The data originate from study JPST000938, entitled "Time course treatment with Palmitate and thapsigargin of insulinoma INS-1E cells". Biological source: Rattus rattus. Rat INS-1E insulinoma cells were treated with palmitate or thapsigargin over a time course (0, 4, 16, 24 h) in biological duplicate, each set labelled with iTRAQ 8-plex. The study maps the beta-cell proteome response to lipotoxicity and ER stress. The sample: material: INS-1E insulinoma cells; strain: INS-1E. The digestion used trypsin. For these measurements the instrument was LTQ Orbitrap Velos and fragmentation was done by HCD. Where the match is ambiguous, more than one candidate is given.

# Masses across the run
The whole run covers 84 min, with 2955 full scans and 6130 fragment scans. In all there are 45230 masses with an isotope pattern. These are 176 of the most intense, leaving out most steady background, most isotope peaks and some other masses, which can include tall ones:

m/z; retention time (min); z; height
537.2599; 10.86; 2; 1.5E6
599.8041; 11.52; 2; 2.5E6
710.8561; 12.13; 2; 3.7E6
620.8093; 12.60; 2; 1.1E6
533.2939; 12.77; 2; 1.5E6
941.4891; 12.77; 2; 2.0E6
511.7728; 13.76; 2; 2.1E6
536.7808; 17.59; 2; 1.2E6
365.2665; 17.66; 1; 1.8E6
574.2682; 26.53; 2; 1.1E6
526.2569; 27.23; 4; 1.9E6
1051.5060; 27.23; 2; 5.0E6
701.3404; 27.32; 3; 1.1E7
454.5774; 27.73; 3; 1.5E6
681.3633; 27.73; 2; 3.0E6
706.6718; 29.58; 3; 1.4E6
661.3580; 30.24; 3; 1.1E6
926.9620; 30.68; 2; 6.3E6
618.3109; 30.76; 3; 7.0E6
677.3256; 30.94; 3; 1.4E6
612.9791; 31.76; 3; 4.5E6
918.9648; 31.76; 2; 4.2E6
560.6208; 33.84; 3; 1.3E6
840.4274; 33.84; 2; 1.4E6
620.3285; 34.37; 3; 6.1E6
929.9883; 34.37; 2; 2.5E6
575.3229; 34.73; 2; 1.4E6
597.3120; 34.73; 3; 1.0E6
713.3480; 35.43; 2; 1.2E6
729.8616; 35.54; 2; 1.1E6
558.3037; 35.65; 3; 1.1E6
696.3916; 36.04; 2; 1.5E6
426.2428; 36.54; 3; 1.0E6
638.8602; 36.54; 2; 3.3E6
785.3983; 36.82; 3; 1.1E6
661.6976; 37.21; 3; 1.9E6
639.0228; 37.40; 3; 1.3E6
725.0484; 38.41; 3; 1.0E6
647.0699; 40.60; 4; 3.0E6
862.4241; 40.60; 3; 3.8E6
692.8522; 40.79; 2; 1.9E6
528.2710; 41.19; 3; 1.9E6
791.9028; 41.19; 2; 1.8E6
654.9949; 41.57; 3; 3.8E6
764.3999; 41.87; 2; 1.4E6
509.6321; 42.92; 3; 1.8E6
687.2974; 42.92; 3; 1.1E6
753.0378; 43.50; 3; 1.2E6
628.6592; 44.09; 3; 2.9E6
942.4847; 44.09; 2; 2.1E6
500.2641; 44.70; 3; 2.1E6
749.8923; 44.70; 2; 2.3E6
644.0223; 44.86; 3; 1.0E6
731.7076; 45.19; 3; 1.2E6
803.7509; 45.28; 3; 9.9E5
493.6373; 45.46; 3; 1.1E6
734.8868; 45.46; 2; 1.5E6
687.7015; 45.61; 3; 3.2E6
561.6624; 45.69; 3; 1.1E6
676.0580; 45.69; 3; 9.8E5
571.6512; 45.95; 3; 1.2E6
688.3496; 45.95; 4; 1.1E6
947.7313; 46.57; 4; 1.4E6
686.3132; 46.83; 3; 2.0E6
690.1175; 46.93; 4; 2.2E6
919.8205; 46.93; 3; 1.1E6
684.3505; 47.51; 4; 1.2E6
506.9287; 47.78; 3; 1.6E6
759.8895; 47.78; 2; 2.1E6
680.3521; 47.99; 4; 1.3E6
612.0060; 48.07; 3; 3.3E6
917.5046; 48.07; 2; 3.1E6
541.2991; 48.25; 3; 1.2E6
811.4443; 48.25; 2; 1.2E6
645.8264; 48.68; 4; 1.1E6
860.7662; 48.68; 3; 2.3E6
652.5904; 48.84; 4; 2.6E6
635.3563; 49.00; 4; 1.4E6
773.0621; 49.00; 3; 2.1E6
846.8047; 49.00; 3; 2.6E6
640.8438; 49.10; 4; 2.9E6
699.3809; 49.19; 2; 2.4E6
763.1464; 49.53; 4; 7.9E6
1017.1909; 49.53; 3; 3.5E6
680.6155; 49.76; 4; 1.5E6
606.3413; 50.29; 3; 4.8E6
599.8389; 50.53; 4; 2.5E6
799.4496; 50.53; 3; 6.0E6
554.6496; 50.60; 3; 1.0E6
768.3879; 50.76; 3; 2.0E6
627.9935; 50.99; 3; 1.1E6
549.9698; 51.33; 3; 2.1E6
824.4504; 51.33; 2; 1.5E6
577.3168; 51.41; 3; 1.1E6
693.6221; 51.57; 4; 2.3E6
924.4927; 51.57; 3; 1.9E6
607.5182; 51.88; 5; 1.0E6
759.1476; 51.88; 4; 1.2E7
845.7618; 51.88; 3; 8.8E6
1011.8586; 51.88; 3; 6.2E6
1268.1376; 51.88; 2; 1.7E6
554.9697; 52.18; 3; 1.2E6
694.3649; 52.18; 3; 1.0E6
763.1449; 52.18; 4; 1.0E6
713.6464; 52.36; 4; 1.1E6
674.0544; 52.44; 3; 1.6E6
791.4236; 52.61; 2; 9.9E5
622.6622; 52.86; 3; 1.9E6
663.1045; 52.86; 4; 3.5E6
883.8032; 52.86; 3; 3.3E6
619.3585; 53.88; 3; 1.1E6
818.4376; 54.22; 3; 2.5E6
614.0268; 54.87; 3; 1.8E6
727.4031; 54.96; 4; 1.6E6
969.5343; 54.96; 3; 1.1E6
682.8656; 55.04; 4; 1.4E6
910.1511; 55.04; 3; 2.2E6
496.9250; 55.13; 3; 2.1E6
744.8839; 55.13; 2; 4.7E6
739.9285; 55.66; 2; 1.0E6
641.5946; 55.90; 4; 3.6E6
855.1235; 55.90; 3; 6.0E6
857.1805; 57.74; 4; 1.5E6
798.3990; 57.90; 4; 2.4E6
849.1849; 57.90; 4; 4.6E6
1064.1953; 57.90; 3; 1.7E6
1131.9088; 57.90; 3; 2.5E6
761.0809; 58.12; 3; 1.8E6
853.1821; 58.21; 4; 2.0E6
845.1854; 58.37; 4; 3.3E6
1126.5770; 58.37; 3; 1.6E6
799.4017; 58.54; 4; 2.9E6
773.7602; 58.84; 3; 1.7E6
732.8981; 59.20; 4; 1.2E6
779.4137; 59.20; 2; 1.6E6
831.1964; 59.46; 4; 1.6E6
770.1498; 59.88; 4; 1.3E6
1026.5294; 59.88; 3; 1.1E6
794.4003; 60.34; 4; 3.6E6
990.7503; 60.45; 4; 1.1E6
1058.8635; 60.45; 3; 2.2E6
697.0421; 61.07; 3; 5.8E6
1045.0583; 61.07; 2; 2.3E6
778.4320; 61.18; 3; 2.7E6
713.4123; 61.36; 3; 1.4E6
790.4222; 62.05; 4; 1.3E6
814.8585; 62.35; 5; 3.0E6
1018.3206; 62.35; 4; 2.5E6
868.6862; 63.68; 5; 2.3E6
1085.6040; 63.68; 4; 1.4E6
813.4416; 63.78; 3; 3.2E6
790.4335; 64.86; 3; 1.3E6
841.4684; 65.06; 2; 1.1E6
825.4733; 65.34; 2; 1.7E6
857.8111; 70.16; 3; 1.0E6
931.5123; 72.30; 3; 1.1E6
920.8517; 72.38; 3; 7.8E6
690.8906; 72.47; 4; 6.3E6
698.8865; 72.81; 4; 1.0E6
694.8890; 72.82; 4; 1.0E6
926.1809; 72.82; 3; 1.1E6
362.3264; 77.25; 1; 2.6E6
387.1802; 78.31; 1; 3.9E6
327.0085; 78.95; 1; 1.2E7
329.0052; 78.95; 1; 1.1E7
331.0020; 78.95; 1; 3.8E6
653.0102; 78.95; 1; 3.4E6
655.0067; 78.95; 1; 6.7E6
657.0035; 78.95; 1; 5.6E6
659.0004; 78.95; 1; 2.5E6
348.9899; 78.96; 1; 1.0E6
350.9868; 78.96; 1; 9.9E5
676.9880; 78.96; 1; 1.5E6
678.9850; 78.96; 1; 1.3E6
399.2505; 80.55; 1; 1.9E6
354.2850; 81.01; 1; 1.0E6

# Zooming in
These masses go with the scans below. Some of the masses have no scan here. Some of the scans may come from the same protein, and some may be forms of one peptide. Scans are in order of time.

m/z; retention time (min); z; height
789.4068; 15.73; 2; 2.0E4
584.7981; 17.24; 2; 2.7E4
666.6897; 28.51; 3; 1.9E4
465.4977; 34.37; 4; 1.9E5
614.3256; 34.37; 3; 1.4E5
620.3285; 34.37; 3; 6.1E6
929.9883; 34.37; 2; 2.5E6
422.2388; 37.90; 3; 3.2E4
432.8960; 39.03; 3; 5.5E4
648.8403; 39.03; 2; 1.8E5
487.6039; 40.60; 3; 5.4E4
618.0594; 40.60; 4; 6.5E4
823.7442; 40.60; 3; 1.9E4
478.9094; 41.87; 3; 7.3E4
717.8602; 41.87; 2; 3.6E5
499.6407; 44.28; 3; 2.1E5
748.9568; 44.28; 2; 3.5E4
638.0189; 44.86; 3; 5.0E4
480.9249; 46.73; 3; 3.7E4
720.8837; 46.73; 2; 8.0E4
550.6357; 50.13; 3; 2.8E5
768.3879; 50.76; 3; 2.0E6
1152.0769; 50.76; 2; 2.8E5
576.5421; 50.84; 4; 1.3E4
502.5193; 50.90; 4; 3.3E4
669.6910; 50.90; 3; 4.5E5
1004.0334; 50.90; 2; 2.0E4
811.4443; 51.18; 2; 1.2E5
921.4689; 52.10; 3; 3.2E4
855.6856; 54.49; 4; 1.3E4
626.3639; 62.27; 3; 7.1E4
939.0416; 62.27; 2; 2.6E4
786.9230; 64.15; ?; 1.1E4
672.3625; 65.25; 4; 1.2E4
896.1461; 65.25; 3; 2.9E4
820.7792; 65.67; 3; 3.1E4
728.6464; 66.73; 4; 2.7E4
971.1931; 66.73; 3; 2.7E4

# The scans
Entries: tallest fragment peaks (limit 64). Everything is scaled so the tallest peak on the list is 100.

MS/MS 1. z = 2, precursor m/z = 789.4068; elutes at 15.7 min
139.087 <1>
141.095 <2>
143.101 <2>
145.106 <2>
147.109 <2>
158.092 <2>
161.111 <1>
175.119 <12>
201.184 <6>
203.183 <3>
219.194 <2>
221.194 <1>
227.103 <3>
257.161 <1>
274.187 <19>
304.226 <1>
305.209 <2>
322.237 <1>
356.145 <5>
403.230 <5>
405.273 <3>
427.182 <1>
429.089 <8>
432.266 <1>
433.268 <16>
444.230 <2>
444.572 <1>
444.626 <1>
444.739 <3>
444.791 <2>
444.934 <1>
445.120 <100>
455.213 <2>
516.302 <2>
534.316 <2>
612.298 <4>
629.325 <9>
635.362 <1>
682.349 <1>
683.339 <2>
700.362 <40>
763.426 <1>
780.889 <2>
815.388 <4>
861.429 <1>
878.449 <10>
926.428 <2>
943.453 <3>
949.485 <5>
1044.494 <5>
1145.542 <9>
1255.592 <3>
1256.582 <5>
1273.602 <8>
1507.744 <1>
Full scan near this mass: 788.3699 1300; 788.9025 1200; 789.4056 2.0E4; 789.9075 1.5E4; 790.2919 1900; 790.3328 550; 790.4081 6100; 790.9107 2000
Best match: [+304.2054]-QTTQDAPEEVR
Estimated probability: 99%
Competing matches: none in contention
Protein: Spliceosome-associated protein CWC15 homolog (Cwc15, Q5BJP2, Rattus norvegicus)
Fragment assignments: {"y1": 175.12, "y2": 274.19, "y3": 403.23, "y5": 629.33, "y6": 700.36, "y7": 815.39, "y8": 943.45, "y9": 1044.49, "y10": 1145.54, "b1": 433.27, "b2": 534.32, "b3": 635.36, "b4": 763.43, "b5": 878.45, "b6": 949.49, "y1-NH3": 158.09, "y2-NH3": 257.16, "y5-NH3": 612.30, "y6-H2O": 682.35, "y6-NH3": 683.34, "y8-NH3": 926.43, "b2-H2O": 516.30, "b5-NH3": 861.43, "a1": 405.27, "precursor-NH3 2+": 780.89, "int PE": 227.10, "int PEE": 356.15, "int APEE": 427.18, "int PEEV": 455.21, "cleaved tag": 305.21}

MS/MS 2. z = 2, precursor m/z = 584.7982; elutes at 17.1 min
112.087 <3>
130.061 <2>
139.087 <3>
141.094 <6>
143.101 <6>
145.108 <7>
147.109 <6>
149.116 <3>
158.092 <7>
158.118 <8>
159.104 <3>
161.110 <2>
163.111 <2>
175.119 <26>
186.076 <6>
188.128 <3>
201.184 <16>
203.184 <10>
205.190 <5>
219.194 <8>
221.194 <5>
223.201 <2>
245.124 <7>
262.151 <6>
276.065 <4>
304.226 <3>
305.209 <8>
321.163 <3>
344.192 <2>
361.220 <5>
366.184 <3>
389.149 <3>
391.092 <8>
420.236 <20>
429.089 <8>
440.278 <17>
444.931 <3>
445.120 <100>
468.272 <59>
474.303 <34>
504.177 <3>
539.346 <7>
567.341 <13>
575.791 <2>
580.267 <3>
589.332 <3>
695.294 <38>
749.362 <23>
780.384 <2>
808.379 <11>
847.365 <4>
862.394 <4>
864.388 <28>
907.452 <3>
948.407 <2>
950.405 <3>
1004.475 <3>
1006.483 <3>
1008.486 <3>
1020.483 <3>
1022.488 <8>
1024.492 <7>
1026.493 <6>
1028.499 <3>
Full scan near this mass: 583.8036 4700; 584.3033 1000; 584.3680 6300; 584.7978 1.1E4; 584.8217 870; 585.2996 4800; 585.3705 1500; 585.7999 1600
Best match: [+304.2054]-DC[+57.0215]DIVSR
Estimated probability: 99%
Competing matches: none in contention
Protein: Cytoplasmic linker associated protein 1 (Clasp1, F1LNQ9, Rattus norvegicus)
Fragment assignments: {"y1": 175.12, "y2": 262.15, "y3": 361.22, "y4": 474.30, "y5": 589.33, "y6": 749.36, "b1": 420.24, "b2": 580.27, "b3": 695.29, "b4": 808.38, "b5": 907.45, "y1-NH3": 158.09, "y2-NH3": 245.12, "y3-NH3": 344.19, "y6-H2O 2+": 366.18, "a4": 780.38, "precursor-H2O 2+": 575.79, "int C[+57.0215]DI": 389.15, "immonium R-NH3": 112.09, "cleaved tag": 305.21}

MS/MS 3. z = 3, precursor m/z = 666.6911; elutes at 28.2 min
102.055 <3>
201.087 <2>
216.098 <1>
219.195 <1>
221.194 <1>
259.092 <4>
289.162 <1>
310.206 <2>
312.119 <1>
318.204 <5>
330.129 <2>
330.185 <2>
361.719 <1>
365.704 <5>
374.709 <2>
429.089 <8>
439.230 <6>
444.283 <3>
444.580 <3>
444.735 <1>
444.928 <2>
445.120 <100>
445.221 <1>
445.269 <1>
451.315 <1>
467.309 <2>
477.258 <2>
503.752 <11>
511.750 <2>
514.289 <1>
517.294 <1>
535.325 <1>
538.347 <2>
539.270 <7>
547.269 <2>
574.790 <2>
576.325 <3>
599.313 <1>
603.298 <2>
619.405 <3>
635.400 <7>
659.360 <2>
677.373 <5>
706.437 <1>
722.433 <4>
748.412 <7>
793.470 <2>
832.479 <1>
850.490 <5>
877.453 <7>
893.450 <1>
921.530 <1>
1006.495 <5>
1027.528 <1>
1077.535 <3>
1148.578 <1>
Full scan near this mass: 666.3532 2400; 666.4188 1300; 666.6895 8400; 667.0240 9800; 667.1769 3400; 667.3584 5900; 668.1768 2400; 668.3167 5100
Best match: [+304.2054]-GDVTAEEAAGASP[+15.9949]AK[+304.2054]
Estimated probability: 60%
Competing matches: something else [40%]
Protein: MARCKS-related protein (Marcksl1, Q9EPH2, Rattus norvegicus), if the peptide is right
Fragment assignments: {"y1": 451.32, "y3": 635.40, "y3 2+": 318.20, "y4": 722.43, "y4 2+": 361.72, "y5": 793.47, "y6": 850.49, "y7": 921.53, "b2": 477.26, "b3": 576.33, "b4": 677.37, "b5": 748.41, "b6": 877.45, "b7": 1006.50, "b8": 1077.54, "b9": 1148.58, "y6-H2O": 832.48, "b4-H2O": 659.36, "int GAS": 216.10, "int AEE-H2O": 312.12, "int AEE": 330.13, "immonium E": 102.06}

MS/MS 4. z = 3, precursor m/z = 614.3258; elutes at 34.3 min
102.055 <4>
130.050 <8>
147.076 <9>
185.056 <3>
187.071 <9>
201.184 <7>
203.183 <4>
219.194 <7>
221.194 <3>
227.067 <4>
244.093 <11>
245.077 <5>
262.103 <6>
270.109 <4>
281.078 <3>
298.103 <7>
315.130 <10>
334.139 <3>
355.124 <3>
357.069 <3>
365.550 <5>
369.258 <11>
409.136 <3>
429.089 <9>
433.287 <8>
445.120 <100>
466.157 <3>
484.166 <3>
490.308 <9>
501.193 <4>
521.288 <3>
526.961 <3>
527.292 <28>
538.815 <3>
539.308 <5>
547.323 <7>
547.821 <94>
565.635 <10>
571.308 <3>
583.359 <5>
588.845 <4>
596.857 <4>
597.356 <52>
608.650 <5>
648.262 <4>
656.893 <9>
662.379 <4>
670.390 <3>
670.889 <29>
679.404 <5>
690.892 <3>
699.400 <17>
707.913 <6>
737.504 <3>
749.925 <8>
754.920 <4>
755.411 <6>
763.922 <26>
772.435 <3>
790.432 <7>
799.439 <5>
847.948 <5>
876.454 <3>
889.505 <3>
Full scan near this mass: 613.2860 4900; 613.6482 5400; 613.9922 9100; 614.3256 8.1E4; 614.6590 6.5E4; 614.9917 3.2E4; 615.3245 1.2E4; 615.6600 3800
Best match: [+304.2054]-K[+304.2054]QNDVFGEAD[-18.0106]Q
Estimated probability: 80%
Competing matches: something else [20%]
Protein: Rab GDP dissociation inhibitor alpha (Gdi1, P50398, Rattus norvegicus), if the peptide is right
Fragment assignments: {"y1": 147.08, "y2": 244.09, "y3": 315.13, "y5": 501.19, "y6": 648.26, "b1": 737.50, "b1 2+": 369.26, "b2 2+": 433.29, "b3 2+": 490.31, "b4 2+": 547.82, "b5 2+": 597.36, "b6 2+": 670.89, "b7 2+": 699.40, "b8 2+": 763.92, "b9 2+": 799.44, "b10 2+": 847.95, "y1-NH3": 130.05, "y2-NH3": 227.07, "y3-NH3": 298.10, "y5-NH3": 484.17, "b4-H2O 2+": 538.82, "b4-NH3 2+": 539.31, "b5-NH3 2+": 588.85, "b6-NH3 2+": 662.38, "b7-NH3 2+": 690.89, "b8-H2O 2+": 754.92, "b8-NH3 2+": 755.41, "b9-H2O 2+": 790.43, "precursor-NH3 3+": 608.65, "int GE": 187.07, "int FGE": 334.14, "int GEAD[-18.0106]": 355.12, "immonium E": 102.06}

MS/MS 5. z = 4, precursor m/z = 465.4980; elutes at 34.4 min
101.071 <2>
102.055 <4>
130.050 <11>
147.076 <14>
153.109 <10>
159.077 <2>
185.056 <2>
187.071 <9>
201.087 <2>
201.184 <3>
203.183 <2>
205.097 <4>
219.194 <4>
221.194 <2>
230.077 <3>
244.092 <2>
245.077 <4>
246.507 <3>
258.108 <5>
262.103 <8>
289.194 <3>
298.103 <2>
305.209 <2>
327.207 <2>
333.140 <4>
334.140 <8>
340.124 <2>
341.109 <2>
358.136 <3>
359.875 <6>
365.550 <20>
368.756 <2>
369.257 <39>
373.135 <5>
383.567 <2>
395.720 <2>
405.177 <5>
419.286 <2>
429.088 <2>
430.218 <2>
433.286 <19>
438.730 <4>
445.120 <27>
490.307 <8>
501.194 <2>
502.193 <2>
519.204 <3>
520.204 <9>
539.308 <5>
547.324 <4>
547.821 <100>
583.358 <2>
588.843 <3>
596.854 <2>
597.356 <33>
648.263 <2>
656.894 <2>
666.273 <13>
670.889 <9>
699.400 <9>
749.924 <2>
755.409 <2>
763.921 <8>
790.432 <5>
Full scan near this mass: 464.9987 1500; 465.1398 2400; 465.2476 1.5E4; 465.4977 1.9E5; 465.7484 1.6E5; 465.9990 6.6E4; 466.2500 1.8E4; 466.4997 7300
Best match: [+304.2054]-K[+304.2054]QNDVFGEADQ
Estimated probability: 99%
Competing matches: none in contention
Protein: Rab GDP dissociation inhibitor alpha (Gdi1, P50398, Rattus norvegicus)
Fragment assignments: {"y1": 147.08, "y2": 262.10, "y3": 333.14, "y5": 519.20, "y6": 666.27, "b1 2+": 369.26, "b2 2+": 433.29, "b3 2+": 490.31, "b4 2+": 547.82, "b5 2+": 597.36, "b6 2+": 670.89, "b7 2+": 699.40, "b8 2+": 763.92, "y1-NH3": 130.05, "y2-H2O": 244.09, "y2-NH3": 245.08, "y5-H2O": 501.19, "y6-H2O": 648.26, "b4-NH3 2+": 539.31, "b5-NH3 2+": 588.84, "b8-NH3 2+": 755.41, "b9-H2O 2+": 790.43, "int GE-CO": 159.08, "int GE": 187.07, "int EA": 201.09, "int FG": 205.10, "int ND": 230.08, "int GEA": 258.11, "int FGE": 334.14, "int QND": 358.14, "int GEAD": 373.14, "int FGEA": 405.18, "immonium Q": 101.07, "immonium E": 102.06, "cleaved tag": 305.21}

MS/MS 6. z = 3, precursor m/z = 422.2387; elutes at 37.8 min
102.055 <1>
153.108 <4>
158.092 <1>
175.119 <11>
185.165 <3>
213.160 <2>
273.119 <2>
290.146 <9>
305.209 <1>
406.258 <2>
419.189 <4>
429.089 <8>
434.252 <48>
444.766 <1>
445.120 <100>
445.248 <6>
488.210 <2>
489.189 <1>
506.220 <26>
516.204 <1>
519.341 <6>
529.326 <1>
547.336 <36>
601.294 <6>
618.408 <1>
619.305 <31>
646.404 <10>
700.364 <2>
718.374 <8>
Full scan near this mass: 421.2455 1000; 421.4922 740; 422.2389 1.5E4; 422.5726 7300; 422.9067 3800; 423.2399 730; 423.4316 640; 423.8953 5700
Best match: [+304.2054]-EIVLSEDR
Estimated probability: 50%
Competing matches: [+304.2054]-ELVLSEDR [50%]
Protein: Beta-mannosidase (Manba, Q4FZV0, Rattus norvegicus) (or a close relative)
Fragment assignments (top candidate): {"y1": 175.12, "y2": 290.15, "y3": 419.19, "y4": 506.22, "y5": 619.31, "y6": 718.37, "b1": 434.25, "b2": 547.34, "b3": 646.40, "y1-NH3": 158.09, "y2-NH3": 273.12, "y4-H2O": 488.21, "y4-NH3": 489.19, "y5-H2O": 601.29, "y6-H2O": 700.36, "b2-H2O": 529.33, "a1": 406.26, "a2": 519.34, "a3": 618.41, "int IV-CO": 185.17, "int IV": 213.16, "immonium E": 102.06, "cleaved tag": 305.21}

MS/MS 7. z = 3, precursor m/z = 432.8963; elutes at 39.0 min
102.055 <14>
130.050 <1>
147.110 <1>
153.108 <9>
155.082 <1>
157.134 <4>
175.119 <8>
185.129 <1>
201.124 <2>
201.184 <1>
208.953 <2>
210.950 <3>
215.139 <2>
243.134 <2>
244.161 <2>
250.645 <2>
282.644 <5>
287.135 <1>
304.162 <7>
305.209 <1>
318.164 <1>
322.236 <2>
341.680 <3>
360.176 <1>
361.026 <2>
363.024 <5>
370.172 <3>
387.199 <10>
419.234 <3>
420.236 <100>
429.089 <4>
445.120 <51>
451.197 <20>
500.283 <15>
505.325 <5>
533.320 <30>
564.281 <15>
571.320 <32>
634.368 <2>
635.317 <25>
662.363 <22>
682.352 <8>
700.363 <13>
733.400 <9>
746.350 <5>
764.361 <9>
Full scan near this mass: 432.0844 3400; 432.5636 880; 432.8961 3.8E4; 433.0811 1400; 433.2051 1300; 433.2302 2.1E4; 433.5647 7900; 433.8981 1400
Best match: [+304.2054]-DIEALM[+15.9949]ER
Estimated probability: 99%
Competing matches: none in contention
Protein: RCG31441 (Sesn2, A0A8I5Y865, Rattus norvegicus)
Fragment assignments: {"y1": 175.12, "y2": 304.16, "y3": 451.20, "y4": 564.28, "y4 2+": 282.64, "y5": 635.32, "y5 2+": 318.16, "y6": 764.36, "b1": 420.24, "b2": 533.32, "b3": 662.36, "b4": 733.40, "y2-NH3": 287.14, "y3-CH4SO": 387.20, "y4-CH4SO": 500.28, "y4-CH4SO 2+": 250.65, "y5-CH4SO": 571.32, "y6-CH4SO": 700.36, "y6-H2O": 746.35, "a2": 505.33, "a3": 634.37, "int AL-CO": 157.13, "int AL": 185.13, "int IE-CO": 215.14, "int IE": 243.13, "immonium E": 102.06, "cleaved tag": 305.21}

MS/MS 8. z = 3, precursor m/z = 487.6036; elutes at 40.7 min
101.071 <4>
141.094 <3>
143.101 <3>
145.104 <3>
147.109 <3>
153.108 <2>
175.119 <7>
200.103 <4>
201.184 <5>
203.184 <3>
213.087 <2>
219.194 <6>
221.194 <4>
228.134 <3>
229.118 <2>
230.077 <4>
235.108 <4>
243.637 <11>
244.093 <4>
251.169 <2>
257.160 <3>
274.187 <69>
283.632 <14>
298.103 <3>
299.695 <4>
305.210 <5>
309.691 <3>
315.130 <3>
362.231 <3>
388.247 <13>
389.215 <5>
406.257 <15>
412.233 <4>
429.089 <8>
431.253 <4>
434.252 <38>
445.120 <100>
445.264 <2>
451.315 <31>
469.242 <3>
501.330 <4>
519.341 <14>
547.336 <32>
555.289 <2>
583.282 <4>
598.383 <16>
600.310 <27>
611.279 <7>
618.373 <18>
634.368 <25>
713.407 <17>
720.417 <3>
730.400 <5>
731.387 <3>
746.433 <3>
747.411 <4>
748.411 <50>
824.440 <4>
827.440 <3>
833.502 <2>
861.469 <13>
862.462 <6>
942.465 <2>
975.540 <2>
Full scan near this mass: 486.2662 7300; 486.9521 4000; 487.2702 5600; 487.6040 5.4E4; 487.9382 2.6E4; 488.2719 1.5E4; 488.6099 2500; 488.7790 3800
Best match: [+304.2054]-TLDNLNPDVR
Estimated probability: 99%
Competing matches: none in contention
Protein: Transcription initiation factor TFIID subunit 2 (Taf2, F1LNY6, Rattus norvegicus)
Fragment assignments: {"y1": 175.12, "y2": 274.19, "y3": 389.22, "y4 2+": 243.64, "y5": 600.31, "y7": 827.44, "y8": 942.47, "b1": 406.26, "b2": 519.34, "b3": 634.37, "b4": 748.41, "b6": 975.54, "y2-NH3": 257.16, "y4-NH3": 469.24, "y5-NH3": 583.28, "b2-H2O": 501.33, "b4-H2O": 730.40, "b4-NH3": 731.39, "a4": 720.42, "int PD": 213.09, "int NL": 228.13, "int LD": 229.12, "int DN": 230.08, "cleaved tag": 305.21}

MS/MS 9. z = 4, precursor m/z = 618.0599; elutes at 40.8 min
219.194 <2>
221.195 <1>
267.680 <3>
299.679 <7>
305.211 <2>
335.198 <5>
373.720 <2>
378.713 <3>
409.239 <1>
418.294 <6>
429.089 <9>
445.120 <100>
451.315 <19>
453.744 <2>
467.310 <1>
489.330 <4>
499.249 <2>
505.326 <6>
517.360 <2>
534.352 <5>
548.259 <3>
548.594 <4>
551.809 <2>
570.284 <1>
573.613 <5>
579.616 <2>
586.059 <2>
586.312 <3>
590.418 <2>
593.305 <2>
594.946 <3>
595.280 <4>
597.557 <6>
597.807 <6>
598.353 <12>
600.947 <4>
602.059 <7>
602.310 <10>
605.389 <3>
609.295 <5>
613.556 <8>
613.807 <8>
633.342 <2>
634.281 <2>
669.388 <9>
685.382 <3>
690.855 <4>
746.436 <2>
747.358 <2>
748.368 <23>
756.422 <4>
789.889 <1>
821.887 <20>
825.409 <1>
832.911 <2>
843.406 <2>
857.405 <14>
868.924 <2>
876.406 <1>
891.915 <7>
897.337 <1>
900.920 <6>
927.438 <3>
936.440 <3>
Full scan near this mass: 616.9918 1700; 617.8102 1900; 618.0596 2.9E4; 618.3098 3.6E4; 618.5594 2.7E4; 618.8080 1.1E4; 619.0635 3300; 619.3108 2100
Best match: [+304.2054]-LAEQAERYDDM[+15.9949]ASAM[+15.9949]K[+304.2054]
Estimated probability: 99%
Competing matches: none in contention
Protein: 14-3-3 protein eta (Ywhah, P68511, Rattus norvegicus)
Fragment assignments: {"y1": 451.32, "y2": 598.35, "y2 2+": 299.68, "y3": 669.39, "y3 2+": 335.20, "y4": 756.42, "y4 2+": 378.71, "b1": 418.29, "b2": 489.33, "b4": 746.44, "b7 2+": 551.81, "b8 2+": 633.34, "b9 2+": 690.86, "b10 2+": 748.37, "b11 2+": 821.89, "b12 2+": 857.41, "b13 2+": 900.92, "b14 2+": 936.44, "y2-CH4SO": 534.35, "y2-CH4SO 2+": 267.68, "y3-CH4SO": 605.39, "b13-H2O 2+": 891.92, "b14-H2O 2+": 927.44, "precursor-CH4SO 4+": 602.06, "precursor-H2O 4+": 613.56, "precursor-NH3 4+": 613.81, "cleaved tag": 305.21, "precursor-CH4SO 4+ iso1": 602.31}

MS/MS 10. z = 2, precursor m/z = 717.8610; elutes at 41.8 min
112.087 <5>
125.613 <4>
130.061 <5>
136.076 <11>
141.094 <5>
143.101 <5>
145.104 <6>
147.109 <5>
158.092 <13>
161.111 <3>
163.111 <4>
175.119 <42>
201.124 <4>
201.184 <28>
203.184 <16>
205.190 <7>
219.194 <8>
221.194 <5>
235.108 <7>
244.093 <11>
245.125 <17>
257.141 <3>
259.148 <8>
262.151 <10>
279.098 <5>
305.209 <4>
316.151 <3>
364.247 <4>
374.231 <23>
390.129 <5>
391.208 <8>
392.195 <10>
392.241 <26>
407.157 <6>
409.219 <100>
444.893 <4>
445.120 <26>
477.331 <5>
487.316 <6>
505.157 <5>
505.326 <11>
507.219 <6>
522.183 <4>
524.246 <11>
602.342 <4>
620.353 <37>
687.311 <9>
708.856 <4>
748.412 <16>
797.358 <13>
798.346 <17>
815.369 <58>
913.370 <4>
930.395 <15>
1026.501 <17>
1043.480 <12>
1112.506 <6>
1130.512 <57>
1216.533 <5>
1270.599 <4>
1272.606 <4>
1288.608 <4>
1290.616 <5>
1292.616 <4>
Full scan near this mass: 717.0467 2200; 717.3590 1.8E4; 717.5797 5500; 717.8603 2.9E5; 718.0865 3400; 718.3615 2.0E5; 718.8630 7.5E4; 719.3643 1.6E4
Best match: [+304.2054]-SLDQYDFSR
Estimated probability: 99%
Competing matches: none in contention
Protein: Calmodulin regulated spectrin-associated protein family, member 3 (Camsap3, A0A8I6AHT4, Rattus norvegicus)
Fragment assignments: {"y1": 175.12, "y2": 262.15, "y3": 409.22, "y4": 524.25, "y5": 687.31, "y6": 815.37, "y7": 930.40, "y8": 1043.48, "b1": 392.24, "b2": 505.33, "b3": 620.35, "b4": 748.41, "b6": 1026.50, "y1-NH3": 158.09, "y2-NH3": 245.13, "y3-H2O": 391.21, "y3-NH3": 392.20, "y4-NH3": 507.22, "y6-H2O": 797.36, "y6-NH3": 798.35, "y7-NH3": 913.37, "b2-H2O": 487.32, "b3-H2O": 602.34, "a1": 364.25, "a2": 477.33, "precursor-H2O 2+": 708.86, "int FS": 235.11, "int DQ": 244.09, "int YD": 279.10, "int DQY": 407.16, "int DQYD": 522.18, "immonium R-NH3": 112.09, "immonium Y": 136.08, "cleaved tag": 305.21}

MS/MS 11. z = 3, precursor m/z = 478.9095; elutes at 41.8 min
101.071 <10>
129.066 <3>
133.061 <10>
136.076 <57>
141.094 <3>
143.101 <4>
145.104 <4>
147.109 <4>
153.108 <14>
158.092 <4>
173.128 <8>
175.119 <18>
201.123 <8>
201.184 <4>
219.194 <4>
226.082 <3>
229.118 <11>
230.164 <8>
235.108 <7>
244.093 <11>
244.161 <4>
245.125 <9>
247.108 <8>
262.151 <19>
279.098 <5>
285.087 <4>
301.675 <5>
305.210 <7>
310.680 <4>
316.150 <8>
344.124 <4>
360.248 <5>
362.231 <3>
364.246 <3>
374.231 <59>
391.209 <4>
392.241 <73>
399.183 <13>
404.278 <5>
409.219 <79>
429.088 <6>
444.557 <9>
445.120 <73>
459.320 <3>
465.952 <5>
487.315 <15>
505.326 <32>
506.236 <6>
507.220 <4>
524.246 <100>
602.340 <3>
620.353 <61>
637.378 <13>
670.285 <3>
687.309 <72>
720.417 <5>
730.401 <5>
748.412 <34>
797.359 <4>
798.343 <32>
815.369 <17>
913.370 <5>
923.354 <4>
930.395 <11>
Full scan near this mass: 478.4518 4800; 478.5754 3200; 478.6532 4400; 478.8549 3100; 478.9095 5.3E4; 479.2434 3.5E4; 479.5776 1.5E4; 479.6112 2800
Same neutral mass as scan 10, at another charge and at about the same time. Shared peaks include scan 10's b4, y1, y2, y3, y4, y5, y6 and y7.
Best match: [+304.2054]-SLDQYDFSR
Estimated probability: 99%
Competing matches: none in contention
Protein: Calmodulin regulated spectrin-associated protein family, member 3 (Camsap3, A0A8I6AHT4, Rattus norvegicus)
Fragment assignments: {"y1": 175.12, "y2": 262.15, "y3": 409.22, "y4": 524.25, "y5": 687.31, "y6": 815.37, "y7": 930.40, "b1": 392.24, "b2": 505.33, "b3": 620.35, "b4": 748.41, "y1-NH3": 158.09, "y2-NH3": 245.13, "y3-H2O": 391.21, "y4-H2O": 506.24, "y4-NH3": 507.22, "y5-NH3": 670.29, "y6-H2O": 797.36, "y6-NH3": 798.34, "y6-H2O 2+": 399.18, "y7-NH3": 913.37, "b2-H2O": 487.32, "b3-H2O": 602.34, "b4-H2O": 730.40, "a1": 364.25, "a4": 720.42, "int LD-CO": 201.12, "int LD": 229.12, "int FS": 235.11, "int DQ": 244.09, "int YD": 279.10, "immonium Q": 101.07, "immonium Y": 136.08, "cleaved tag": 305.21}

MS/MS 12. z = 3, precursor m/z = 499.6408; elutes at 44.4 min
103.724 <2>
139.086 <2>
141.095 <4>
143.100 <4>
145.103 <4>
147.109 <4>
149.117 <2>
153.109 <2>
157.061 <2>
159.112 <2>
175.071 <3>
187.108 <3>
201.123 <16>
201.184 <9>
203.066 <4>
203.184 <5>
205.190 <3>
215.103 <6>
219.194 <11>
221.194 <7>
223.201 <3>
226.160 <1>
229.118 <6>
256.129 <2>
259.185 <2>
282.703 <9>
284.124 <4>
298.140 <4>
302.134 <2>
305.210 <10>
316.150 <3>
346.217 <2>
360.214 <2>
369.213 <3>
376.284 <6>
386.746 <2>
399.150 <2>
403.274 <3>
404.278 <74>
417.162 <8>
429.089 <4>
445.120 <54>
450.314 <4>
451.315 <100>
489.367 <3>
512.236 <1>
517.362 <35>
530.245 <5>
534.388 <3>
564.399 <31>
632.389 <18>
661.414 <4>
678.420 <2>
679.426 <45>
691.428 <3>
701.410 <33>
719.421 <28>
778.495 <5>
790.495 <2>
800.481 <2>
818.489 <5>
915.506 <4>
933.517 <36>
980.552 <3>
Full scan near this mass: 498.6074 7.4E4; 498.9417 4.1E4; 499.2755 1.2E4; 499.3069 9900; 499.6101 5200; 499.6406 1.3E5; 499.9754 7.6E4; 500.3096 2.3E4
Best match: [+304.2054]-VIN[+0.9840]SVDIK[+304.2054]
Estimated probability: 99%
Competing matches: none in contention
Protein: WD repeat-containing protein 1 (Wdr1, Q5RKI0, Rattus norvegicus)
Fragment assignments: {"y1": 451.32, "y1 2+": 226.16, "y2": 564.40, "y2 2+": 282.70, "y3": 679.43, "y4": 778.50, "y6": 980.55, "b1": 404.28, "b2": 517.36, "b3": 632.39, "b4": 719.42, "b5": 818.49, "b6": 933.52, "y3-H2O": 661.41, "b4-H2O": 701.41, "b5-H2O": 800.48, "b6-H2O": 915.51, "a1": 376.28, "a2": 489.37, "a4": 691.43, "a5": 790.50, "int SV-CO": 159.11, "int N[+0.9840]S-CO": 175.07, "int SV": 187.11, "int IN[+0.9840]-CO": 201.12, "int N[+0.9840]S": 203.07, "int VD": 215.10, "int IN[+0.9840]": 229.12, "int N[+0.9840]SV-H2O": 284.12, "int IN[+0.9840]S-H2O": 298.14, "int N[+0.9840]SV": 302.13, "int IN[+0.9840]S": 316.15, "int N[+0.9840]SVD": 417.16, "cleaved tag": 305.21}

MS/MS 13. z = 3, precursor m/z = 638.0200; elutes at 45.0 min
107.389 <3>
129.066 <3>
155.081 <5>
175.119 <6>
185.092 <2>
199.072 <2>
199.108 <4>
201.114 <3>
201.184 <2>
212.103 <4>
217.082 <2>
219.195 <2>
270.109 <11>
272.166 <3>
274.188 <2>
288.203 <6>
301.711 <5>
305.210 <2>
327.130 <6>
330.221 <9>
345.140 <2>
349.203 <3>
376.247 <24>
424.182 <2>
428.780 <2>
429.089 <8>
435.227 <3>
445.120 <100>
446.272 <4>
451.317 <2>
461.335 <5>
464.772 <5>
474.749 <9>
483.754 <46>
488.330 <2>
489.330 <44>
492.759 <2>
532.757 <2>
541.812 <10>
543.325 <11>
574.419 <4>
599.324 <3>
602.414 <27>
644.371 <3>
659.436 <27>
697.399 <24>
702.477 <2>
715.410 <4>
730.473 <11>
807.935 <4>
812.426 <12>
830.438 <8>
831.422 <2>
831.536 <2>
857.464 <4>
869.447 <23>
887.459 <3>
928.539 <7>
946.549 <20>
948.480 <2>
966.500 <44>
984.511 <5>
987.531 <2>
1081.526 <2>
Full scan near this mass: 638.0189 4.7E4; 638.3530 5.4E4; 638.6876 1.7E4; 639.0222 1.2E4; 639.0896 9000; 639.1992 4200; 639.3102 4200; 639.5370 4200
Best match: [+304.2054]-ALIGATDPGD[-18.0106]ATPGTIR
Estimated probability: 80%
Competing matches: something else [20%]
Protein: Nucleoside diphosphate kinase (Nme3, Q99NI1, Rattus norvegicus), if the peptide is right
Fragment assignments: {"y1": 175.12, "y2": 288.20, "y4": 446.27, "y5": 543.33, "y5 2+": 272.17, "y6": 644.37, "y7": 715.41, "y8": 812.43, "y9": 869.45, "y9 2+": 435.23, "y10": 966.50, "y10 2+": 483.75, "y11": 1081.53, "b1": 376.25, "b2": 489.33, "b3": 602.41, "b4": 659.44, "b5": 730.47, "b7": 946.55, "y7-H2O": 697.40, "y7-H2O 2+": 349.20, "y10-H2O 2+": 474.75, "y11-NH3 2+": 532.76, "b7-H2O": 928.54, "a2": 461.34, "a3": 574.42, "a5": 702.48, "int GA": 129.07, "int PG": 155.08, "int TD-H2O": 199.07, "int TP": 199.11, "int TD": 217.08, "int DPG": 270.11, "int GD[-18.0106]AT": 327.13, "int GATD": 345.14, "int PGD[-18.0106]AT": 424.18, "cleaved tag": 305.21}

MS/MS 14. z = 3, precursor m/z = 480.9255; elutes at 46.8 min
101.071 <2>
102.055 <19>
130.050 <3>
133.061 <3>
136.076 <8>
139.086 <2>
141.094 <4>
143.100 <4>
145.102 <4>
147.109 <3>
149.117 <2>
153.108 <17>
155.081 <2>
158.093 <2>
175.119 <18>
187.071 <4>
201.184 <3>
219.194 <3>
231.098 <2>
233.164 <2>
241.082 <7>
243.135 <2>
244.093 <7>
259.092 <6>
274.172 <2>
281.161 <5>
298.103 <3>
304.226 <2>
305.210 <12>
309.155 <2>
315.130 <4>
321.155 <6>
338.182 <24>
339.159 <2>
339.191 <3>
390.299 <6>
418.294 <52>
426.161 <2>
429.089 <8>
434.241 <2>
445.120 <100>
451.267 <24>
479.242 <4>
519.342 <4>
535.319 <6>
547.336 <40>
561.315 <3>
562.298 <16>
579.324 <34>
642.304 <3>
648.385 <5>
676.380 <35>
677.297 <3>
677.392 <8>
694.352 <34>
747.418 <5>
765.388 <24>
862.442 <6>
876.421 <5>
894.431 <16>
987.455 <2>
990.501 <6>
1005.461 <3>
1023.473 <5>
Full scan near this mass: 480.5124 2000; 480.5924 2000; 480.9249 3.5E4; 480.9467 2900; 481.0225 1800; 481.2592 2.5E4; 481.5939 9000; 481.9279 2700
Best match: [+304.2054]-LEEADQLYR
Estimated probability: 99%
Competing matches: none in contention
Protein: Protein O-mannosyl-transferase TMTC3 (Tmtc3, A6IG92, Rattus norvegicus)
Fragment assignments: {"y1": 175.12, "y2": 338.18, "y3": 451.27, "y4": 579.32, "y5": 694.35, "y6": 765.39, "y7": 894.43, "y8": 1023.47, "b1": 418.29, "b2": 547.34, "b3": 676.38, "b4": 747.42, "b5": 862.44, "b6": 990.50, "y1-NH3": 158.09, "y2-NH3": 321.16, "y3-NH3": 434.24, "y4-H2O": 561.32, "y4-NH3": 562.30, "y7-H2O": 876.42, "y8-H2O": 1005.46, "a1": 390.30, "a2": 519.34, "a3": 648.39, "int AD": 187.07, "int EE-CO": 231.10, "int EE-H2O": 241.08, "int DQ": 244.09, "int EE": 259.09, "int ADQ": 315.13, "immonium Q": 101.07, "immonium E": 102.06, "immonium Y": 136.08, "cleaved tag": 305.21, "y2 iso1": 339.19, "b3 iso1": 677.39}

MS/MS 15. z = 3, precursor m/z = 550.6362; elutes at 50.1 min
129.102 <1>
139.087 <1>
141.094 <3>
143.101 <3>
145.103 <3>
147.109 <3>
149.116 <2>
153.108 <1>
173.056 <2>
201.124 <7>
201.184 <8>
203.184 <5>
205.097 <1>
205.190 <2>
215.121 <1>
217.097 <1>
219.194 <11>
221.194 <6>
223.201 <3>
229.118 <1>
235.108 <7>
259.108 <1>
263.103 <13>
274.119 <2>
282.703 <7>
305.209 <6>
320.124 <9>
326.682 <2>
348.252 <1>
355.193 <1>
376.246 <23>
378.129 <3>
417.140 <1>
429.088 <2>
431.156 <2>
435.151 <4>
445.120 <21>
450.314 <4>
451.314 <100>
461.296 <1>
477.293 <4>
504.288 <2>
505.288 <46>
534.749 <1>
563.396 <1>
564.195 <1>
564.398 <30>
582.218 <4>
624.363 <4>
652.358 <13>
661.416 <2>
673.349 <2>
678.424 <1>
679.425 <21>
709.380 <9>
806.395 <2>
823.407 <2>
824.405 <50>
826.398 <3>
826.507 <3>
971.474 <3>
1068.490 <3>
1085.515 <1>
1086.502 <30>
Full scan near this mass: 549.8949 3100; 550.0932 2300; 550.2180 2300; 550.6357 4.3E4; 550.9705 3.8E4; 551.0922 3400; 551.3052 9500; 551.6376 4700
Best match: [+304.2054]-AEFGDFDIK[+304.2054]
Estimated probability: 99%
Competing matches: none in contention
Protein: PHD finger protein 6 (Phf6, A6KUK6, Rattus norvegicus)
Fragment assignments: {"y1": 451.31, "y2": 564.40, "y2 2+": 282.70, "y3": 679.43, "b1": 376.25, "b2": 505.29, "b3": 652.36, "b4": 709.38, "b5": 824.41, "b6": 971.47, "b7": 1086.50, "y3-H2O": 661.42, "b5-H2O": 806.40, "b7-H2O": 1068.49, "a1": 348.25, "a2": 477.29, "a3": 624.36, "int GD": 173.06, "int DI-CO": 201.12, "int FG": 205.10, "int DI": 229.12, "int DF-CO": 235.11, "int DF": 263.10, "int FGD": 320.12, "int DFD": 378.13, "int GDFD": 435.15, "cleaved tag": 305.21}

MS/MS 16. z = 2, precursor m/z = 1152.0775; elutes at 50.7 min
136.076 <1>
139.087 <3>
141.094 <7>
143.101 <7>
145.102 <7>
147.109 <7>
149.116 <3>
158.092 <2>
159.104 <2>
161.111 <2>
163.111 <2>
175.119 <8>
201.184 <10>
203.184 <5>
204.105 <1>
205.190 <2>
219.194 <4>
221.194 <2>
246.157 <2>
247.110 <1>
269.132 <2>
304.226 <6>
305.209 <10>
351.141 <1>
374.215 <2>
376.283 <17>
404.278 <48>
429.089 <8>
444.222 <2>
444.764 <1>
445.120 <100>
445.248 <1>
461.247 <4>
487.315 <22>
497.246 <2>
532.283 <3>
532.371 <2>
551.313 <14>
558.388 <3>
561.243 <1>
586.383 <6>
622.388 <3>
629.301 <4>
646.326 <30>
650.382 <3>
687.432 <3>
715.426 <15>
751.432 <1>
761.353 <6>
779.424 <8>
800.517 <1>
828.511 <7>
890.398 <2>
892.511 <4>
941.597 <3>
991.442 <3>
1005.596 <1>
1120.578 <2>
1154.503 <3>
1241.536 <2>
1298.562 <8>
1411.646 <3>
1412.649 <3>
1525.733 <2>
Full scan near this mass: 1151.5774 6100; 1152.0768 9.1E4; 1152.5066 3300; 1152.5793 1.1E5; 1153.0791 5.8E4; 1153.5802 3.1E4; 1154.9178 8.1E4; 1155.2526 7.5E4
Best match: [+304.2054]-VM[+15.9949]VELLGSYTEDNASQAR
Estimated probability: 99%
Competing matches: none in contention
Protein: Eukaryotic translation initiation factor 3 subunit M (Eif3m, A6HNV6, Rattus norvegicus)
Fragment assignments: {"y1": 175.12, "y2": 246.16, "y3": 374.22, "y4": 461.25, "y5": 532.28, "y6": 646.33, "y7": 761.35, "y8": 890.40, "y9": 991.44, "y10": 1154.50, "y11": 1241.54, "y12": 1298.56, "y13": 1411.65, "b1": 404.28, "b2": 551.31, "b3": 650.38, "b4": 779.42, "b5": 892.51, "b6": 1005.60, "y1-NH3": 158.09, "y4-NH3": 444.22, "y6-NH3": 629.30, "b2-CH4SO": 487.32, "b3-CH4SO": 586.38, "b4-CH4SO": 715.43, "b5-CH4SO": 828.51, "b6-CH4SO": 941.60, "a1": 376.28, "a3": 622.39, "a4": 751.43, "int M[+15.9949]V": 247.11, "immonium Y": 136.08, "cleaved tag": 305.21, "y13 iso1": 1412.65}

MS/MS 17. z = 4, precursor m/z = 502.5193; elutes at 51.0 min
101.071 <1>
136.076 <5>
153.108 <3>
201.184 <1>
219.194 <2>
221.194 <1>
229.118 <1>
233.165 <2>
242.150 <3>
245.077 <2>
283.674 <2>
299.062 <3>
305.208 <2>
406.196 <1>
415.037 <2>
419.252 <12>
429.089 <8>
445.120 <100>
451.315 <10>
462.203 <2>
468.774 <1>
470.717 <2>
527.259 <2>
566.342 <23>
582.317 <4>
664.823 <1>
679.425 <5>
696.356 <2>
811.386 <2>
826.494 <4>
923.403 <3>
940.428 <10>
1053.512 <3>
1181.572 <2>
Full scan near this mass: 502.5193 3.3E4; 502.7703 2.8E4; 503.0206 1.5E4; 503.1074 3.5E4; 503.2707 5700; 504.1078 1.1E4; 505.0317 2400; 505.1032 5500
Best match: [+304.2054]-NYNDELQFLDK[+304.2054]
Estimated probability: 99%
Competing matches: none in contention
Protein: RNA-splicing ligase RtcB homolog (Rtcb, Q6AYT3, Rattus norvegicus)
Fragment assignments: {"y1": 451.32, "y2": 566.34, "y2 2+": 283.67, "y3": 679.43, "y4": 826.49, "b1": 419.25, "b2": 582.32, "b3": 696.36, "b4": 811.39, "b5": 940.43, "b6": 1053.51, "b7": 1181.57, "y5-H2O 2+": 468.77, "b5-NH3": 923.40, "immonium Q": 101.07, "immonium Y": 136.08, "cleaved tag": 305.21}

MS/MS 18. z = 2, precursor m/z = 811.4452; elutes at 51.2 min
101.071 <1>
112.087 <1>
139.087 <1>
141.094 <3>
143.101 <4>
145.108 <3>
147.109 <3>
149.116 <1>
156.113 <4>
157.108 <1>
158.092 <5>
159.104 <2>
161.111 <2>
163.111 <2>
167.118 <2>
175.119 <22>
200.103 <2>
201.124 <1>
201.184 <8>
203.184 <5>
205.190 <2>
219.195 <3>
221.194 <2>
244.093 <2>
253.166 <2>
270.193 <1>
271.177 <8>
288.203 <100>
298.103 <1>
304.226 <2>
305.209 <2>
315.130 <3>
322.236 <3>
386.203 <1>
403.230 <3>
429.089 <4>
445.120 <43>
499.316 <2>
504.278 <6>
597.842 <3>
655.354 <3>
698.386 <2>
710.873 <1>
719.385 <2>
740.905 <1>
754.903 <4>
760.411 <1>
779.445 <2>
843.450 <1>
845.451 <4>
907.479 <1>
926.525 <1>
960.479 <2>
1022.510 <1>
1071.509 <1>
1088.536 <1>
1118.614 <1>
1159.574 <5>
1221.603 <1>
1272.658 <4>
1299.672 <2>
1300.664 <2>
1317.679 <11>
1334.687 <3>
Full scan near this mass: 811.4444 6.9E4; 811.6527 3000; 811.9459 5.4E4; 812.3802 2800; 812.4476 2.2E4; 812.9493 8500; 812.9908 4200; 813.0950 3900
Best match: [+42.0106]-MSALPGSK[+304.2054]LSER
Estimated probability: 50%
Competing matches: [+304.2054]-SLFGYFLSDLR [25%]; something else [25%]
Protein: HEAT repeat-containing protein 6 (Heatr6, A1EC95, Rattus norvegicus), if the peptide is right
Fragment assignments (top candidate): {"y1": 175.12, "y4": 504.28, "b8": 1118.61, "y1-H2O": 157.11, "y1-NH3": 158.09, "immonium R-NH3": 112.09, "cleaved tag": 305.21}

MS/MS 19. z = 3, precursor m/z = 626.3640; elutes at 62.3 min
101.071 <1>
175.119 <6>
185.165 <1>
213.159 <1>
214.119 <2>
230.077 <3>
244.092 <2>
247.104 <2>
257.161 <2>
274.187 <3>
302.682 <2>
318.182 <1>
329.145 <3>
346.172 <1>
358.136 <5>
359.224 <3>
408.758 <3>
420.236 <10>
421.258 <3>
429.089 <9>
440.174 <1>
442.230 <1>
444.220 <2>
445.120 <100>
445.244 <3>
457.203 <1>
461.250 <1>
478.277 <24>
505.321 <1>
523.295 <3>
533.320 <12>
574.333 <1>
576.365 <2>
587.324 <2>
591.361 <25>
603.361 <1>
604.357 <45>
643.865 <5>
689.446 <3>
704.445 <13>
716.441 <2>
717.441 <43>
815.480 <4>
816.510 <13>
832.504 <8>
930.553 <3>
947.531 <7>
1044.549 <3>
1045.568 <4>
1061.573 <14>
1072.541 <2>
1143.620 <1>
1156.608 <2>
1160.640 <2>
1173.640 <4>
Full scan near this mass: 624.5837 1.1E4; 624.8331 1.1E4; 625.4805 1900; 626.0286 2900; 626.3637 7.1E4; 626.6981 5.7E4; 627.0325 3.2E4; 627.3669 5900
Best match: [+304.2054]-DLALVNDQLLGFVR
Estimated probability: 99%
Competing matches: none in contention
Protein: Sister chromatid cohesion protein PDS5 homolog A (Pds5a, A4L9P7, Rattus norvegicus)
Fragment assignments: {"y1": 175.12, "y2": 274.19, "y3": 421.26, "y4": 478.28, "y5": 591.36, "y6": 704.45, "y7": 832.50, "y8": 947.53, "y9": 1061.57, "y10": 1160.64, "b1": 420.24, "b2": 533.32, "b3": 604.36, "b4": 717.44, "b5": 816.51, "b6": 930.55, "b8": 1173.64, "y2-NH3": 257.16, "y4-NH3": 461.25, "y5-NH3": 574.33, "y7-NH3": 815.48, "y9-NH3": 1044.55, "y10-NH3": 1143.62, "b8-NH3": 1156.61, "a3": 576.37, "a4": 689.45, "int LV-CO": 185.17, "int LV": 213.16, "int VN": 214.12, "int ND": 230.08, "int DQ": 244.09, "int LGF": 318.18, "int VND": 329.15, "int NDQ": 358.14, "int LVND": 442.23, "int VNDQ": 457.20, "immonium Q": 101.07}

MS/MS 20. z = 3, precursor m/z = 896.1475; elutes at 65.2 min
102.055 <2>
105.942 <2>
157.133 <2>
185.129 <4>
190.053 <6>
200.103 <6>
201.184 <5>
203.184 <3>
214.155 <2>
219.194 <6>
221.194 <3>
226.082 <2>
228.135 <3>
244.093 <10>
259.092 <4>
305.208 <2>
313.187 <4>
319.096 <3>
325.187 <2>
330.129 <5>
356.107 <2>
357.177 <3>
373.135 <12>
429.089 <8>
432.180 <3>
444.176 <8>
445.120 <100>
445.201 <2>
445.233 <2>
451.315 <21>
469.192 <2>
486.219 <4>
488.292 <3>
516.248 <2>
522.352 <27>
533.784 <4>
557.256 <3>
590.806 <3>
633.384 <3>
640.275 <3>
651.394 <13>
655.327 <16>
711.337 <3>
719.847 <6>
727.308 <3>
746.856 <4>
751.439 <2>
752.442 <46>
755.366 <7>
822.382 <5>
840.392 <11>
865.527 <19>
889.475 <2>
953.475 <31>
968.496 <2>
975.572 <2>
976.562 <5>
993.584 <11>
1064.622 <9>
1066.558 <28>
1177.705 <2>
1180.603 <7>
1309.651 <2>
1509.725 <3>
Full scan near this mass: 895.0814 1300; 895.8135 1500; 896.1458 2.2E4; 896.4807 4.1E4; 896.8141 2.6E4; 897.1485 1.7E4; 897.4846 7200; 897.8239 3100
Best match: [+42.0106]-M[+15.9949]ELAHSLLLNEEALAQITEAK[+304.2054]
Estimated probability: 99%
Competing matches: none in contention
Protein: HEAT repeat containing 5B (Heatr5b, A0ABK0LGW6, Rattus norvegicus)
Fragment assignments: {"y1": 451.32, "y2": 522.35, "y3": 651.39, "y4": 752.44, "y5": 865.53, "y6": 993.58, "y7": 1064.62, "y8": 1177.71, "b1": 190.05, "b2": 319.10, "b3": 432.18, "b5": 640.28, "b6": 727.31, "b7": 840.39, "b8": 953.48, "b9": 1066.56, "b9 2+": 533.78, "b10": 1180.60, "b10 2+": 590.81, "b11": 1309.65, "b11 2+": 655.33, "b12 2+": 719.85, "b13": 1509.73, "b13 2+": 755.37, "y3-H2O": 633.38, "y6-H2O": 975.57, "y6-NH3": 976.56, "y6-H2O 2+": 488.29, "b7-H2O": 822.38, "b8-CH4SO": 889.48, "b12-NH3 2+": 711.34, "b13-NH3 2+": 746.86, "int LA-CO": 157.13, "int LA": 185.13, "int AQ": 200.10, "int NE-H2O": 226.08, "int LN": 228.14, "int NE": 244.09, "int EE": 259.09, "int LAQ": 313.19, "int EEA": 330.13, "int LNE": 357.18, "int NEE": 373.14, "int NEEA": 444.18, "int LNEE": 486.22, "immonium E": 102.06, "cleaved tag": 305.21}

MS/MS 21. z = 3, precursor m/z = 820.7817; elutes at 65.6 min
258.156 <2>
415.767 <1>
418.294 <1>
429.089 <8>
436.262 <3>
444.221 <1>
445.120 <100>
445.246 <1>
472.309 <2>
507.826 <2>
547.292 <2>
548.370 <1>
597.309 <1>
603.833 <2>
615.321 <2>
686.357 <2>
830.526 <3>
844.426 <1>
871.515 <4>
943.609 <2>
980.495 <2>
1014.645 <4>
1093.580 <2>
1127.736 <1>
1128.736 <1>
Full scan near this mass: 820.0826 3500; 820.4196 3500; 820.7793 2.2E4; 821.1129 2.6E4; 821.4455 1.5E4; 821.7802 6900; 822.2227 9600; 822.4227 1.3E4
Best match: [+304.2054]-LLGLELALSSDAESAAGGPAGTR
Estimated probability: 90%
Competing matches: none in contention
Protein: Microtubule crosslinking factor 2 (Mtcl2, A0A8I5ZZ05, Rattus norvegicus)
Fragment assignments: {"y7": 615.32, "y8": 686.36, "y10": 844.43, "b1": 418.29, "b5": 830.53, "b6": 943.61, "b7": 1014.65, "b8": 1127.74, "y2-H2O": 258.16, "y7-H2O": 597.31, "b8 iso1": 1128.74}

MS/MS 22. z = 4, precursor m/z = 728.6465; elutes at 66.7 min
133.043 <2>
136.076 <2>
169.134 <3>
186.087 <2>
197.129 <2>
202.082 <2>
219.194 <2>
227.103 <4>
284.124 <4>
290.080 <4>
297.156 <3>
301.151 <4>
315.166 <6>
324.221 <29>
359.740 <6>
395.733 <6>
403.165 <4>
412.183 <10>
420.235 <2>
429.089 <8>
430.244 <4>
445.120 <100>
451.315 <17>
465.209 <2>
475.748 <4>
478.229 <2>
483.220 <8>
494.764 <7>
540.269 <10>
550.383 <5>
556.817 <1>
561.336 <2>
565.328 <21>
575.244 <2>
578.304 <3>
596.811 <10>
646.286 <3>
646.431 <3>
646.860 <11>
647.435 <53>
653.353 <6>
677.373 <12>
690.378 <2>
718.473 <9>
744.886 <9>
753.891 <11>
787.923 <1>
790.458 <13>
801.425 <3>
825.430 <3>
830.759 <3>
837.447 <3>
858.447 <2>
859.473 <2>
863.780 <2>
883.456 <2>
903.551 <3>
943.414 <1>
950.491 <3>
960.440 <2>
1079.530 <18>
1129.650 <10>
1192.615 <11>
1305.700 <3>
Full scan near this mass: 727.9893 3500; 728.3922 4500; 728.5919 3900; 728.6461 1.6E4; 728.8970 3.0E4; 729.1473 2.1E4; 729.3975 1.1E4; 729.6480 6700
Best match: [+304.2054]-DGTVLC[+57.0215]ELINSLYPEGQAPVK[+304.2054]
Estimated probability: 99%
Competing matches: none in contention
Protein: Transgelin-2 (Tagln2, Q5XFX0, Rattus norvegicus)
Fragment assignments: {"y1": 451.32, "y2": 550.38, "y3": 647.44, "y3 2+": 324.22, "y4": 718.47, "y4 2+": 359.74, "y6": 903.55, "y8": 1129.65, "y8 2+": 565.33, "y9 2+": 646.86, "b1": 420.24, "b3": 578.30, "b4": 677.37, "b5": 790.46, "b6": 950.49, "b7": 1079.53, "b8": 1192.62, "b9": 1305.70, "y8-NH3 2+": 556.82, "int PV-CO": 169.13, "int GQ": 186.09, "int PV": 197.13, "int NS": 202.08, "int PE": 227.10, "int PEG": 284.12, "int C[+57.0215]E": 290.08, "int QAP": 297.16, "int INS": 315.17, "int LC[+57.0215]E": 403.17, "int PEGQ": 412.18, "int NSLY": 478.23, "int PEGQA": 483.22, "immonium C(cam)": 133.04, "immonium Y": 136.08}

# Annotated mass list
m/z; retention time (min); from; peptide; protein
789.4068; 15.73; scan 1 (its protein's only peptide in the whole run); [+304.2054]-QTTQDAPEEVR; Cwc15 (rests on one peptide)
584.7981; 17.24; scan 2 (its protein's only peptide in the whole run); [+304.2054]-DC[+57.0215]DIVSR; Clasp1 (rests on one peptide)
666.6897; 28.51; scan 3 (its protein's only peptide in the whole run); [+304.2054]-GDVTAEEAAGASP[+15.9949]AK[+304.2054] (uncertain); Marcksl1, if the peptide is right (rests on one peptide)
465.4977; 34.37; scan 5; [+304.2054]-K[+304.2054]QNDVFGEADQ; Gdi1
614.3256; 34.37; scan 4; [+304.2054]-K[+304.2054]QNDVFGEAD[-18.0106]Q (uncertain); Gdi1, if the peptide is right
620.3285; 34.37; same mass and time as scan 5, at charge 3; [+304.2054]-K[+304.2054]QNDVFGEADQ; Gdi1
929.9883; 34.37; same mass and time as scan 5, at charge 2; [+304.2054]-K[+304.2054]QNDVFGEADQ; Gdi1
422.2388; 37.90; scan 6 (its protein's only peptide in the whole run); [+304.2054]-EIVLSEDR (I or L uncertain); Manba (or a close relative) (rests on one peptide)
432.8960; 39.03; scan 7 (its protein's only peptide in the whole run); [+304.2054]-DIEALM[+15.9949]ER; Sesn2 (rests on one peptide)
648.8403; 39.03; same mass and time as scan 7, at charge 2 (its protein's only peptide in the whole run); [+304.2054]-DIEALM[+15.9949]ER; Sesn2 (rests on one peptide)
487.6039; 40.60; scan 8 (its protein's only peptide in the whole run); [+304.2054]-TLDNLNPDVR; Taf2 (rests on one peptide)
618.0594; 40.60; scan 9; [+304.2054]-LAEQAERYDDM[+15.9949]ASAM[+15.9949]K[+304.2054]; Ywhah
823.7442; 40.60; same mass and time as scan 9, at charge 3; [+304.2054]-LAEQAERYDDM[+15.9949]ASAM[+15.9949]K[+304.2054]; Ywhah
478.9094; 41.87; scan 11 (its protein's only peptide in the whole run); [+304.2054]-SLDQYDFSR; Camsap3 (rests on one peptide)
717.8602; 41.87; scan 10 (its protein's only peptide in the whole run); [+304.2054]-SLDQYDFSR; Camsap3 (rests on one peptide)
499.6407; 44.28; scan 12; [+304.2054]-VIN[+0.9840]SVDIK[+304.2054]; Wdr1
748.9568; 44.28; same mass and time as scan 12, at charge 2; [+304.2054]-VIN[+0.9840]SVDIK[+304.2054]; Wdr1
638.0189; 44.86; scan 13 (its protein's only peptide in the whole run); [+304.2054]-ALIGATDPGD[-18.0106]ATPGTIR (uncertain); Nme3, if the peptide is right (rests on one peptide)
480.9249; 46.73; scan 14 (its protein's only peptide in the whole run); [+304.2054]-LEEADQLYR; Tmtc3 (rests on one peptide)
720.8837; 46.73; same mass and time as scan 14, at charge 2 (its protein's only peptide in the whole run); [+304.2054]-LEEADQLYR; Tmtc3 (rests on one peptide)
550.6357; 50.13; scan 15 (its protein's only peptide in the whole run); [+304.2054]-AEFGDFDIK[+304.2054]; Phf6 (rests on one peptide)
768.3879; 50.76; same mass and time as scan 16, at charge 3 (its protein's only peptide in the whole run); [+304.2054]-VM[+15.9949]VELLGSYTEDNASQAR; Eif3m (rests on one peptide)
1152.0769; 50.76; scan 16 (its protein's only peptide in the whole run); [+304.2054]-VM[+15.9949]VELLGSYTEDNASQAR; Eif3m (rests on one peptide)
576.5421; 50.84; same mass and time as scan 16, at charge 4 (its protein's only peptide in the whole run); [+304.2054]-VM[+15.9949]VELLGSYTEDNASQAR; Eif3m (rests on one peptide)
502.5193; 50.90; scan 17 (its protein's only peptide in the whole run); [+304.2054]-NYNDELQFLDK[+304.2054]; Rtcb (rests on one peptide)
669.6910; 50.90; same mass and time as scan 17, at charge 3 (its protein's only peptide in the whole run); [+304.2054]-NYNDELQFLDK[+304.2054]; Rtcb (rests on one peptide)
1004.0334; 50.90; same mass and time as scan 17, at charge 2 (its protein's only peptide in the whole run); [+304.2054]-NYNDELQFLDK[+304.2054]; Rtcb (rests on one peptide)
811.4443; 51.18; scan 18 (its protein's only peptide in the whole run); [+42.0106]-MSALPGSK[+304.2054]LSER (only a guess); Heatr6, if the peptide is right (rests on one peptide)
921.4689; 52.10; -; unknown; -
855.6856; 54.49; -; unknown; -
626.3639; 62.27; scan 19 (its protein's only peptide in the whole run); [+304.2054]-DLALVNDQLLGFVR; Pds5a (rests on one peptide)
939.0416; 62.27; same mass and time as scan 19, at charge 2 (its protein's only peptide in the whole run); [+304.2054]-DLALVNDQLLGFVR; Pds5a (rests on one peptide)
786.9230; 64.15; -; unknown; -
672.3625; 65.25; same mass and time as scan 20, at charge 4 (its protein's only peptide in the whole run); [+42.0106]-M[+15.9949]ELAHSLLLNEEALAQITEAK[+304.2054]; Heatr5b (rests on one peptide)
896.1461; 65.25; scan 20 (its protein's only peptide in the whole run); [+42.0106]-M[+15.9949]ELAHSLLLNEEALAQITEAK[+304.2054]; Heatr5b (rests on one peptide)
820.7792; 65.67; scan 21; [+304.2054]-LLGLELALSSDAESAAGGPAGTR; Mtcl2
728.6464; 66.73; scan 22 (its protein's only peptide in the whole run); [+304.2054]-DGTVLC[+57.0215]ELINSLYPEGQAPVK[+304.2054]; Tagln2 (rests on one peptide)
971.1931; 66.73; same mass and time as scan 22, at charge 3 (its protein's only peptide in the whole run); [+304.2054]-DGTVLC[+57.0215]ELINSLYPEGQAPVK[+304.2054]; Tagln2 (rests on one peptide)